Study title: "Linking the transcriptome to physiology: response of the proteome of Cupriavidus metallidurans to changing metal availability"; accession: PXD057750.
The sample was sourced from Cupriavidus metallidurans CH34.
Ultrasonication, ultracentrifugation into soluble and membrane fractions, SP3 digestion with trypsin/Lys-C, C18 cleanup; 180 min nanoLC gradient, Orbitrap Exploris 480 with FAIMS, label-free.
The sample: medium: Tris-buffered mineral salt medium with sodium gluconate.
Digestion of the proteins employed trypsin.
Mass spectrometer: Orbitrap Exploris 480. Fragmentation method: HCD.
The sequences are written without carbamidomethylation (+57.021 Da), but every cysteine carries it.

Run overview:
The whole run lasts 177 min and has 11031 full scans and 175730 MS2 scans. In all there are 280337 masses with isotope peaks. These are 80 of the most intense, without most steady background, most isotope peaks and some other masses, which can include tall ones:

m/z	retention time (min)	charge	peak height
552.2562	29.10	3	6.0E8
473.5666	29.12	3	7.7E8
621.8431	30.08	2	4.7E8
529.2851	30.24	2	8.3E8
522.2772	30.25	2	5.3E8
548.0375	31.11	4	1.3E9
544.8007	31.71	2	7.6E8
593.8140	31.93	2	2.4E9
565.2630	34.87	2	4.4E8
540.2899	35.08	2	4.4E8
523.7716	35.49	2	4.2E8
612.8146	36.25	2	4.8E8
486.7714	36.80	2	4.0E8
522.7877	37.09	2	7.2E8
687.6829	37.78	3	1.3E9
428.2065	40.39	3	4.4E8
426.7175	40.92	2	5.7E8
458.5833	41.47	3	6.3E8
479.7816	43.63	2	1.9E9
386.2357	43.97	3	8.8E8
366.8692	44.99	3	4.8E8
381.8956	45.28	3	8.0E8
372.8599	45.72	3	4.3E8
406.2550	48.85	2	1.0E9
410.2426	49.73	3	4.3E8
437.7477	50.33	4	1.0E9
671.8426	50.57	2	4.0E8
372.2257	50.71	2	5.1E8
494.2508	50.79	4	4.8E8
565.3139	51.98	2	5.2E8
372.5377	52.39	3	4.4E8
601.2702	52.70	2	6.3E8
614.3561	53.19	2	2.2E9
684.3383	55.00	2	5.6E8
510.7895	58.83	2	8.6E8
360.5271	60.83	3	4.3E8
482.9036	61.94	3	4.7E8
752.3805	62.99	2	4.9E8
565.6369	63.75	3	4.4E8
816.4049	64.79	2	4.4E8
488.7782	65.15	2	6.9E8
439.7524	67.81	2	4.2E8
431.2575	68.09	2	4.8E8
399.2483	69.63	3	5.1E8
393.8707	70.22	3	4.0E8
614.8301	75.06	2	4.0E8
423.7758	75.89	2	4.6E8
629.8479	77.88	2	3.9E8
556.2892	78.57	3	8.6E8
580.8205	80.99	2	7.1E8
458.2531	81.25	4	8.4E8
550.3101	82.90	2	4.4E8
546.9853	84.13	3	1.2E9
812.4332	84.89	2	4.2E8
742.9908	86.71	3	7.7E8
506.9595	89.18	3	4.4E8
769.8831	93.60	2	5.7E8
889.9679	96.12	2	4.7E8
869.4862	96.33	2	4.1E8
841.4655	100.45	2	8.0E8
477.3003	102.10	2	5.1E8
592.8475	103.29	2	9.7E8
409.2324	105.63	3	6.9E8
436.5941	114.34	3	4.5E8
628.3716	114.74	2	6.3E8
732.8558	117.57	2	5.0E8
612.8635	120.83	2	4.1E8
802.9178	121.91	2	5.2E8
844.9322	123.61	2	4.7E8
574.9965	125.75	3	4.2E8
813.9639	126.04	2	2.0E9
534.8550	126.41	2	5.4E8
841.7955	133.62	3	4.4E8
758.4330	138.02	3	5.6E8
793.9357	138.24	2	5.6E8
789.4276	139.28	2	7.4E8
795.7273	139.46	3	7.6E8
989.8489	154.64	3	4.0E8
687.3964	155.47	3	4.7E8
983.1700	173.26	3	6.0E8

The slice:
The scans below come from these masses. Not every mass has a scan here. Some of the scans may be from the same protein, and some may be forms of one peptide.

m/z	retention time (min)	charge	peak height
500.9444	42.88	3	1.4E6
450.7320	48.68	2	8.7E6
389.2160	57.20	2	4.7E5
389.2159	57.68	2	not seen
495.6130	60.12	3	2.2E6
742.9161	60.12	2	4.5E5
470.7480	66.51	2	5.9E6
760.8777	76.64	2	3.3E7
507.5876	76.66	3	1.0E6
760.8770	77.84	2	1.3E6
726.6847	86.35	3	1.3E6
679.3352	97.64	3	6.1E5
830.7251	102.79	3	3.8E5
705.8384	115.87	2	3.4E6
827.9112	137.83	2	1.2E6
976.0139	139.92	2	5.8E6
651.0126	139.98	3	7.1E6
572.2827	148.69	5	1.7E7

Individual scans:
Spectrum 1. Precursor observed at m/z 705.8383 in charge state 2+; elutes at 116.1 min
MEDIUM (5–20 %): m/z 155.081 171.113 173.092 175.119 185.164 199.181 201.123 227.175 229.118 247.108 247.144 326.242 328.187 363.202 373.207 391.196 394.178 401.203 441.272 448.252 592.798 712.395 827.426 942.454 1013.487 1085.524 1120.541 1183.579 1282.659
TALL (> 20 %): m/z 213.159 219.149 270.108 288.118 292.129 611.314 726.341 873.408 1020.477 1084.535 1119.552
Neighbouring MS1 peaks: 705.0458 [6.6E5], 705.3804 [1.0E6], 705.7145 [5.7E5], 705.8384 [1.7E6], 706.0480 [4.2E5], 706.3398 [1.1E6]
Assignments:
| m/z | ion |
|---|---|
| 155.081 | internal AT-H2O |
| 173.092 | internal AT |
| 175.119 | y1 |
| 219.149 | internal FV-CO |
| 247.144 | internal FV |
| 292.129 | b3 |
| 363.202 | a4 |
| 391.196 | b4 |
| 448.252 | y4 |
| 611.314 | y5 |
| 726.341 | y6 |
| 873.408 | y7 |
| 1020.477 | y8 |
| 1119.552 | y9 |
ID: SGFVFFDYATTR (confidence 99%)

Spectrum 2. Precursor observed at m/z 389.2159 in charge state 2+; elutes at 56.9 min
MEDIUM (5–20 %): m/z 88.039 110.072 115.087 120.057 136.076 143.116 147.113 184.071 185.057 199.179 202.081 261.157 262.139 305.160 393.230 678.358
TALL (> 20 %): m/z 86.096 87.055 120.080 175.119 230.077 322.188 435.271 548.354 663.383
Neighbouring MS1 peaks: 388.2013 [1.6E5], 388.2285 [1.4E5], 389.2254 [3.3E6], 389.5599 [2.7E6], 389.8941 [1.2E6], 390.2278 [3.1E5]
Assignments:
| m/z | ion |
|---|---|
| 86.096 | imm(L/I) |
| 87.055 | a2 |
| 88.039 | imm(D) |
| 120.080 | imm(F) |
| 175.119 | y1 |
| 202.081 | a3 |
| 230.077 | b3 |
| 261.157 | internal IF |
| 305.160 | y2-NH3 |
| 322.188 | y2 |
| 435.271 | y3 |
| 548.354 | y4 |
| 663.383 | y5 |
ID: GGDIIFR (confidence 99%)

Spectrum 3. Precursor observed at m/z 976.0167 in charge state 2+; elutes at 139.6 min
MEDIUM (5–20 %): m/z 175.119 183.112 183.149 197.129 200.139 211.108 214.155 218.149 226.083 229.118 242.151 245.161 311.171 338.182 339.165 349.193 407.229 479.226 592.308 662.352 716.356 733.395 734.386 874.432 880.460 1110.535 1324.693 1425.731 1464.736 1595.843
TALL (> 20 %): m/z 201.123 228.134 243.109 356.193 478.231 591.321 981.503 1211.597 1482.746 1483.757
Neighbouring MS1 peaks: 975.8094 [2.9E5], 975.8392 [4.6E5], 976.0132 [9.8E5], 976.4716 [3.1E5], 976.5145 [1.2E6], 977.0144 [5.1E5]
Assignments:
| m/z | ion |
|---|---|
| 200.139 | a2 |
| 201.123 | y2-NH3 |
| 211.108 | b2-NH3 |
| 214.155 | internal QI-CO |
| 218.149 | y2 |
| 228.134 | b2 |
| 242.151 | internal QI |
| 243.109 | internal NQ |
| 338.182 | b3-H2O |
| 339.165 | b3-NH3 |
| 349.193 | y3 |
| 356.193 | b3 |
| 478.231 | y4 |
| 591.321 | y5 |
| 662.352 | y6 |
| 716.356 | y7-NH3 |
| 733.395 | y7 |
| 880.460 | y8 |
| 981.503 | y9 |
| 1110.535 | y10 |
| 1211.597 | y11 |
| 1324.693 | y12 |
| 1425.731 | y13 |
| 1464.736 | y14-H2O |
| 1482.746 | y14 |
| 1483.757 | y14 13C |
| 1595.843 | y15 |
ID: INQIGTLTETFAAIEMAK (confidence 99%)

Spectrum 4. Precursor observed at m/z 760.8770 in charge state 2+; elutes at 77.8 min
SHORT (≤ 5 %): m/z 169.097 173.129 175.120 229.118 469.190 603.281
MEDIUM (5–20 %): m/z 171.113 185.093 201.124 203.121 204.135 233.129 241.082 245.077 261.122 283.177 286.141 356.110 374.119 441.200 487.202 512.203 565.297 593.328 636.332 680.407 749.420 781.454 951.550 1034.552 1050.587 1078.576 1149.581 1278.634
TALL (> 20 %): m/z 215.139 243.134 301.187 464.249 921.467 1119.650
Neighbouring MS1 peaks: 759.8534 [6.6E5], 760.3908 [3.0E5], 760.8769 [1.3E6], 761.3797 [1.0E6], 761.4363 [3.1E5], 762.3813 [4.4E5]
Assignments:
| m/z | ion |
|---|---|
| 171.113 | internal LG |
| 201.124 | internal DL-CO |
| 204.135 | y2 |
| 215.139 | a2 |
| 229.118 | internal DL |
| 233.129 | internal YP-CO |
| 243.134 | b2 |
| 245.077 | internal ED |
| 261.122 | internal YP |
| 283.177 | y3-H2O |
| 286.141 | internal DLG |
| 301.187 | y3 |
| 356.110 | internal EED-H2O |
| 374.119 | internal EED |
| 464.249 | y4 |
| 469.190 | b4-H2O |
| 487.202 | b4 |
| 565.297 | y5 |
| 636.332 | y6 |
| 749.420 | y7 |
| 921.467 | y9 |
| 1034.552 | y10 |
| 1149.581 | y11 |
| 1278.634 | y12 |
ID: IEEDLGDIATYPGK (confidence 99%)

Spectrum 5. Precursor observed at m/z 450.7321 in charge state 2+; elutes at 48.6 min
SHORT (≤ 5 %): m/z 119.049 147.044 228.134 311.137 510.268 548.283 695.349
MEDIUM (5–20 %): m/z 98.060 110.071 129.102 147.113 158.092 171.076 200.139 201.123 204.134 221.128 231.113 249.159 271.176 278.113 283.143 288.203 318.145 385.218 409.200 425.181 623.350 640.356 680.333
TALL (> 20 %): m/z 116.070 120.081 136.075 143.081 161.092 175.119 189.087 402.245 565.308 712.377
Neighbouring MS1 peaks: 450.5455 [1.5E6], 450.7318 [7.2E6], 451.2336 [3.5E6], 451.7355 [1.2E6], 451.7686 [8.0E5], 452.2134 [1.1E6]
Assignments:
| m/z | ion |
|---|---|
| 120.081 | imm(F) |
| 136.075 | imm(Y) |
| 158.092 | y1-NH3 |
| 161.092 | a2 |
| 171.076 | b2-H2O |
| 175.119 | y1 |
| 189.087 | b2 |
| 200.139 | internal NL-CO |
| 228.134 | internal NL |
| 271.176 | y2-NH3 |
| 278.113 | internal YN |
| 283.143 | internal FY-CO |
| 288.203 | y2 |
| 311.137 | internal FY |
| 318.145 | b3-H2O |
| 385.218 | y3-NH3 |
| 402.245 | y3 |
| 425.181 | internal FYN |
| 548.283 | y4-NH3 |
| 565.308 | y4 |
| 695.349 | y5-NH3 |
| 712.377 | y5 |
ID: STFYNLR (confidence 99%)

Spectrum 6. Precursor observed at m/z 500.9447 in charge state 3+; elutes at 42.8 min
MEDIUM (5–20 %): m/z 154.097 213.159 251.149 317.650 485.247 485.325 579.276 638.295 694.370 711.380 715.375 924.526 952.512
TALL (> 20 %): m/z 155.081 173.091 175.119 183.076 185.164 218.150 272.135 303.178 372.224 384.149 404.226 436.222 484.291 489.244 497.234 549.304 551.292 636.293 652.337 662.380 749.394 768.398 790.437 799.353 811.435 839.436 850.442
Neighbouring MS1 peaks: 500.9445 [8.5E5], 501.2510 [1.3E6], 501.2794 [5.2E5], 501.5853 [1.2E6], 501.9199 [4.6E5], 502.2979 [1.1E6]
Assignments:
| m/z | ion |
|---|---|
| 218.150 | y2 |
| 372.224 | y4-CH4SO |
| 436.222 | y4 |
| 549.304 | y5 |
| 694.370 | y13++ |
| 711.380 | b6 |
| 768.398 | b7 |
| 811.435 | a8 |
| 839.436 | b8 |
| 924.526 | a9 |
| 952.512 | b9 |
ID: ITRPQDGALIAM[+15.9949]AK (confidence 99%)
Probable second peptide in the scan: QASDLHTPTFTQR (3+, m/z 501.25): y1 175.119, y2 303.178, y3 404.226, y4 551.292, y5 652.337, y6 749.394, y7 850.442

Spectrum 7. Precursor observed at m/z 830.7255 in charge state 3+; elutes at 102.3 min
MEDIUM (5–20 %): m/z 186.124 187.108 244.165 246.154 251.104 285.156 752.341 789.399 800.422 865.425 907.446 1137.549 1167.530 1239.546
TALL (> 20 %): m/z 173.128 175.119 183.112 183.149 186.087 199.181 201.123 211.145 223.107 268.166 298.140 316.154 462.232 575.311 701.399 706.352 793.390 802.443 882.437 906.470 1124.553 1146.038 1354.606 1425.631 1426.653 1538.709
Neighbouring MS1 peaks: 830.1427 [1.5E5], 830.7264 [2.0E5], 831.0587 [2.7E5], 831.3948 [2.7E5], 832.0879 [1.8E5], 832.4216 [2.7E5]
Assignments:
| m/z | ion |
|---|---|
| 173.128 | a2 |
| 175.119 | y1 |
| 183.112 | b2-H2O |
| 186.087 | internal AN |
| 201.123 | b2 |
| 223.107 | y4-NH3++ |
| 246.154 | y2 |
| 298.140 | b3-H2O |
| 316.154 | b3 |
| 462.232 | y4 |
| 575.311 | y5 |
| 706.352 | y6 |
| 793.390 | y7 |
| 906.470 | y8 |
| 1124.553 | y10 |
| 1354.606 | y12 |
| 1425.631 | y13 |
| 1538.709 | y14 |
ID: VTDINSANHLAN[+0.9840]DSMISMISEAR (confidence 95%)

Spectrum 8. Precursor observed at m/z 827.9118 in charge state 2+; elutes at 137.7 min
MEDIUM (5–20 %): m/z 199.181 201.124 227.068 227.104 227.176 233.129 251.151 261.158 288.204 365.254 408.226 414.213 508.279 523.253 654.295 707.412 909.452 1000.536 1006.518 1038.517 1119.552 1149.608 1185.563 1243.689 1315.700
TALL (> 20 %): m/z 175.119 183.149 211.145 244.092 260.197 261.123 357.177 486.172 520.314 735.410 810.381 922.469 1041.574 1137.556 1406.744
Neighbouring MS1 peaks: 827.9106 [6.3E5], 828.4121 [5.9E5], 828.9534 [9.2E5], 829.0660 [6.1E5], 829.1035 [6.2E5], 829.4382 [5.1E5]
Assignments:
| m/z | ion |
|---|---|
| 227.068 | b2-NH3 |
| 244.092 | b2 |
| 261.158 | y2 |
| 357.177 | b3 |
| 408.226 | y3 |
| 523.253 | y4 |
| 654.295 | y5 |
| 810.381 | y7 |
| 909.452 | y8 |
| 1185.563 | y10 |
ID: DQLLFEVGVMDFNK (confidence 99%)

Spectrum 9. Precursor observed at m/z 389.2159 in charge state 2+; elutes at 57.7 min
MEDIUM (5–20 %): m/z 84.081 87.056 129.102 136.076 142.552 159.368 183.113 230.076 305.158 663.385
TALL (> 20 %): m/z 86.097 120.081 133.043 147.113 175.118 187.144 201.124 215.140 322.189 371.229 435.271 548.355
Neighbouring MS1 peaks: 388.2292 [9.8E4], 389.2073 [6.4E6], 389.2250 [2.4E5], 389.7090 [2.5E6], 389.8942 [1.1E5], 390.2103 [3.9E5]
The same precursor as scan 2. The peaks in common include that scan's b3, y1, y2, y3, y4 and y5.
Assignments:
| m/z | ion |
|---|---|
| 86.097 | imm(L/I) |
| 87.056 | a2 |
| 120.081 | imm(F) |
| 175.118 | y1 |
| 230.076 | b3 |
| 305.158 | y2-NH3 |
| 322.189 | y2 |
| 435.271 | y3 |
| 548.355 | y4 |
| 663.385 | y5 |
ID: GGDIIFR (confidence 99%)

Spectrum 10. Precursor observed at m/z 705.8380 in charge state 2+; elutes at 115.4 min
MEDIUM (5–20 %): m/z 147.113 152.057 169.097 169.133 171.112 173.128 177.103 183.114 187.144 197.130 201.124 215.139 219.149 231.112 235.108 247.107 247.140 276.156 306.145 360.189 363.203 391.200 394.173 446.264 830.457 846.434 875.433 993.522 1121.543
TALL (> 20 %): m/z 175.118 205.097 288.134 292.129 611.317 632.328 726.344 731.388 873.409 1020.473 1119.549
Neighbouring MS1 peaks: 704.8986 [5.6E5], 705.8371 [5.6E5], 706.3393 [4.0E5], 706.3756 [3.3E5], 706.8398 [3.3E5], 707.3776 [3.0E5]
The same precursor as scan 1. The peaks in common include scan 1's b3, b4, y1, y5, y6, y7, y8 and y9.
Assignments:
| m/z | ion |
|---|---|
| 175.118 | y1 |
| 235.108 | internal YA |
| 292.129 | b3 |
| 360.189 | y3-NH3 |
| 363.203 | a4 |
| 391.200 | b4 |
| 611.317 | y5 |
| 726.344 | y6 |
| 873.409 | y7 |
| 1020.473 | y8 |
| 1119.549 | y9 |
ID: SGFVFFDYATTR (confidence 99%)
Probable second peptide in the scan: GFTLYVVGEGIEK (2+, m/z 706.38): y1 147.113, b2 205.097, y2 276.156, b3 306.145, y4 446.264, y6 632.328, y8 830.457, y9 993.522

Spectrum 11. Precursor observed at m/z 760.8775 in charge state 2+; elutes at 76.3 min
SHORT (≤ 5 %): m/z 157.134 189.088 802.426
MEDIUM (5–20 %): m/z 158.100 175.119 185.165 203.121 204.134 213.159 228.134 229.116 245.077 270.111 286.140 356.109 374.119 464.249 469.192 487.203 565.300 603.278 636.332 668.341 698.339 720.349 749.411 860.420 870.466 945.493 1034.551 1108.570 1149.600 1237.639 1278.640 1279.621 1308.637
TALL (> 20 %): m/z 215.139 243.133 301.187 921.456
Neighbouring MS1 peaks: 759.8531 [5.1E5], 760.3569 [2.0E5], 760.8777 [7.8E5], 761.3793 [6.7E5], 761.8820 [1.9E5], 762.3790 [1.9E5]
Same precursor as scan 4, but 2 min earlier. Recurring here: that scan's y3, y4, y5, y6, y7, y9, y10 and y12.
Assignments:
| m/z | ion |
|---|---|
| 204.134 | y2 |
| 215.139 | a2 |
| 229.116 | internal DL |
| 243.133 | b2 |
| 245.077 | internal ED |
| 286.140 | internal DLG |
| 301.187 | y3 |
| 356.109 | internal EED-H2O |
| 374.119 | internal EED |
| 464.249 | y4 |
| 469.192 | b4-H2O |
| 487.203 | b4 |
| 565.300 | y5 |
| 636.332 | y6 |
| 749.411 | y7 |
| 921.456 | y9 |
| 1034.551 | y10 |
| 1278.640 | y12 |
ID: IEEDLGDIATYPGK (confidence 99%)

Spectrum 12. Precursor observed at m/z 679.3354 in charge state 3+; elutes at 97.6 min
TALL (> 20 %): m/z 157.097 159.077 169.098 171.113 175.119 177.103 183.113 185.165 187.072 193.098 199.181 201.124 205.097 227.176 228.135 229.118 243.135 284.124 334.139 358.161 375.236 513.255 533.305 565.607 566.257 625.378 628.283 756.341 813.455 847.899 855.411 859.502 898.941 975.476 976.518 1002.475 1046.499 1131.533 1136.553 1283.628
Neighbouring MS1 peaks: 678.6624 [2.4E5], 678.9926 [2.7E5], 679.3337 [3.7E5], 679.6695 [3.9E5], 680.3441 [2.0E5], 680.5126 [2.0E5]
Assignments:
| m/z | ion |
|---|---|
| 175.119 | y1 |
| 201.124 | a2 |
| 229.118 | b2 |
| 284.124 | internal PAD |
| 375.236 | y3 |
| 565.607 | y14+++ |
| 625.378 | y5 |
| 813.455 | y7 |
| 847.899 | y14++ |
| 976.518 | y8 |
| 1136.553 | y9 |
| 1283.628 | y10 |
ID: LDLPADQFCYSTHLTVR (confidence 99%)

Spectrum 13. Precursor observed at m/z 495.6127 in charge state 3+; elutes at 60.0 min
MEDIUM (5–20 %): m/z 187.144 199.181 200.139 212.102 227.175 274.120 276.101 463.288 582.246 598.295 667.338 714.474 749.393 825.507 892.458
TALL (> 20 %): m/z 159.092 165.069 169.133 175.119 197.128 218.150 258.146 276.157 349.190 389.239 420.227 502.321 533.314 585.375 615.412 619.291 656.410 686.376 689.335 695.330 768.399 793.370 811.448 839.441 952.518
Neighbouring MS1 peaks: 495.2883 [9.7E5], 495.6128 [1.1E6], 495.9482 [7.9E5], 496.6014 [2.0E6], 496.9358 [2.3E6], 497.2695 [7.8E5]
Compared with scan 6, the neutral mass is about 16.00 Da lighter. The peaks in common include scan 6's b7, b8, b9 and y2. Moved by the same mass, divided by the ion's charge: that scan's y4 to 420.227, y5 to 533.314, y13++ to 686.376.
Assignments:
| m/z | ion |
|---|---|
| 187.144 | a2 |
| 197.128 | b2-H2O |
| 200.139 | y2-H2O |
| 218.150 | y2 |
| 274.120 | internal AMA |
| 349.190 | y3 |
| 420.227 | y4 |
| 533.314 | y5 |
| 686.376 | y13++ |
| 768.399 | b7 |
| 811.448 | a8 |
| 839.441 | b8 |
| 952.518 | b9 |
ID: ITRPQDGALIAMAK (confidence 99%)

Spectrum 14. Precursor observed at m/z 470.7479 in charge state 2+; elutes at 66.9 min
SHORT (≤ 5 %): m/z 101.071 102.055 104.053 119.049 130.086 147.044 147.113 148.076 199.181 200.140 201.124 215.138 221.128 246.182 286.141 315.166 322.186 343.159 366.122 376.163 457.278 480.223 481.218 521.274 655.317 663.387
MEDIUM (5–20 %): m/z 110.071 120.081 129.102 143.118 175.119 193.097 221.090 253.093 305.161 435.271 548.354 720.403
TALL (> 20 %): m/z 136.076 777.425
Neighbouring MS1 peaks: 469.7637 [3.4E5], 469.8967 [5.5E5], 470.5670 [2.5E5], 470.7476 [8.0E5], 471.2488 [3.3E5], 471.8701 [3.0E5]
Compared with scan 2, this peptide measures about 163.06 Da heavier. The peaks in common include scan 2's y1, y2, y3, y4 and y5.
Assignments:
| m/z | ion |
|---|---|
| 120.081 | imm(F) |
| 136.076 | imm(Y) |
| 175.119 | y1 |
| 193.097 | a2 |
| 221.090 | b2 |
| 286.141 | internal GDI |
| 305.161 | y2-NH3 |
| 322.186 | y2 |
| 343.159 | internal GGDI |
| 435.271 | y3 |
| 548.354 | y4 |
| 663.387 | y5 |
| 720.403 | y6 |
| 777.425 | y7 |
ID: YGGDIIFR (confidence 99%)

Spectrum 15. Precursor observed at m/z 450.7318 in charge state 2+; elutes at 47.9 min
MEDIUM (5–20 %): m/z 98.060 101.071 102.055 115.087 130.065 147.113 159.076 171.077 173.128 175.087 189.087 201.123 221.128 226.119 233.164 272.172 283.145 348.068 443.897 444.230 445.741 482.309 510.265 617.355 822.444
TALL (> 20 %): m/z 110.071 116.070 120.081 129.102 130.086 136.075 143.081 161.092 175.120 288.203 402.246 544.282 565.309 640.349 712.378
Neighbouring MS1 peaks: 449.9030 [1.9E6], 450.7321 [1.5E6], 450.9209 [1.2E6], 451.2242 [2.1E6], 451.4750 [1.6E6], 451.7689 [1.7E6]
Same precursor as scan 5. Shared peaks include scan 5's b2, y1, y2, y3, y4 and y5.
Assignments:
| m/z | ion |
|---|---|
| 120.081 | imm(F) |
| 136.075 | imm(Y) |
| 161.092 | a2 |
| 171.077 | b2-H2O |
| 175.120 | y1 |
| 189.087 | b2 |
| 288.203 | y2 |
| 402.246 | y3 |
| 565.309 | y4 |
| 712.378 | y5 |
ID: STFYNLR (confidence 99%)

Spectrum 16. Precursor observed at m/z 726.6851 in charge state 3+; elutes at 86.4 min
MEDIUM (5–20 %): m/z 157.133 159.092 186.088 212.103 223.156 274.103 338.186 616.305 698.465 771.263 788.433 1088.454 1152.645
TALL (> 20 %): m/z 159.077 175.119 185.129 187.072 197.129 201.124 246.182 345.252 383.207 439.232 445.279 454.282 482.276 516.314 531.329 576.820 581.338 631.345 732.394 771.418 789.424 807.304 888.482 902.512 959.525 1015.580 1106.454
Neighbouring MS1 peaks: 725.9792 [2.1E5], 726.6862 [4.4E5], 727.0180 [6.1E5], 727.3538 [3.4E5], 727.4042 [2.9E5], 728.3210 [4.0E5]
Assignments:
| m/z | ion |
|---|---|
| 274.103 | b3 |
| 445.279 | y4 |
| 516.314 | y5 |
| 631.345 | y6 |
| 732.394 | y7 |
| 771.418 | y16-H2O++ |
| 789.424 | y8 |
| 807.304 | b8 |
| 888.482 | y9 |
| 959.525 | y10 |
| 1088.454 | b11-H2O |
| 1106.454 | b11 |
ID: SGETEDSTIADIAVGTN[+0.9840]AGQIK (confidence 90%)

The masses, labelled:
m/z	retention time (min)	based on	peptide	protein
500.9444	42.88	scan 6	ITRPQDGALIAM[+15.9949]AK	Thioesterase (Q1LD00)
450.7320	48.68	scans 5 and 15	STFYNLR	eno1
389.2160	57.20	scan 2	GGDIIFR	Thioesterase (Q1LD00)
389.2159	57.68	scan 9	GGDIIFR	Thioesterase (Q1LD00)
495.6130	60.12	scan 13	ITRPQDGALIAMAK	Thioesterase (Q1LD00)
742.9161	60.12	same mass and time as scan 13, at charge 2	ITRPQDGALIAMAK	Thioesterase (Q1LD00)
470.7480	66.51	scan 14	YGGDIIFR	Thioesterase (Q1LD00)
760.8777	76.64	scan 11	IEEDLGDIATYPGK	eno1
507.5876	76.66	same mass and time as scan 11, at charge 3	IEEDLGDIATYPGK	eno1
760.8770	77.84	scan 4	IEEDLGDIATYPGK	eno1
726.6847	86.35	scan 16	SGETEDSTIADIAVGTN[+0.9840]AGQIK	eno1
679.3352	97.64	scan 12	LDLPADQFCYSTHLTVR	Thioesterase (Q1LD00)
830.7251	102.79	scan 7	VTDINSANHLAN[+0.9840]DSMISMISEAR	Thioesterase (Q1LD00)
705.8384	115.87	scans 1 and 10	SGFVFFDYATTR	Thioesterase (Q1LD00)
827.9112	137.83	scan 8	DQLLFEVGVMDFNK	Thioesterase (Q1LD00)
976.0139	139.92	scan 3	INQIGTLTETFAAIEMAK	eno1
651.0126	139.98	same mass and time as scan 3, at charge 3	INQIGTLTETFAAIEMAK	eno1
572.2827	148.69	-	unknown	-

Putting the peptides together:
- Scans 1, 2, 6, 7, 8, 9, 10, 12, 13 and 14: 7 peptides of Thioesterase (Rmet_5117, Q1LD00). These scans cover residues 20-59 and 95-142 of its 161 residues.
- Scans 3, 4, 5, 11, 15 and 16: 4 peptides of Enolase 1 (eno1, Q1LPI5). These scans cover residues 340-357, 369-390 and 409-429 of its 429 residues.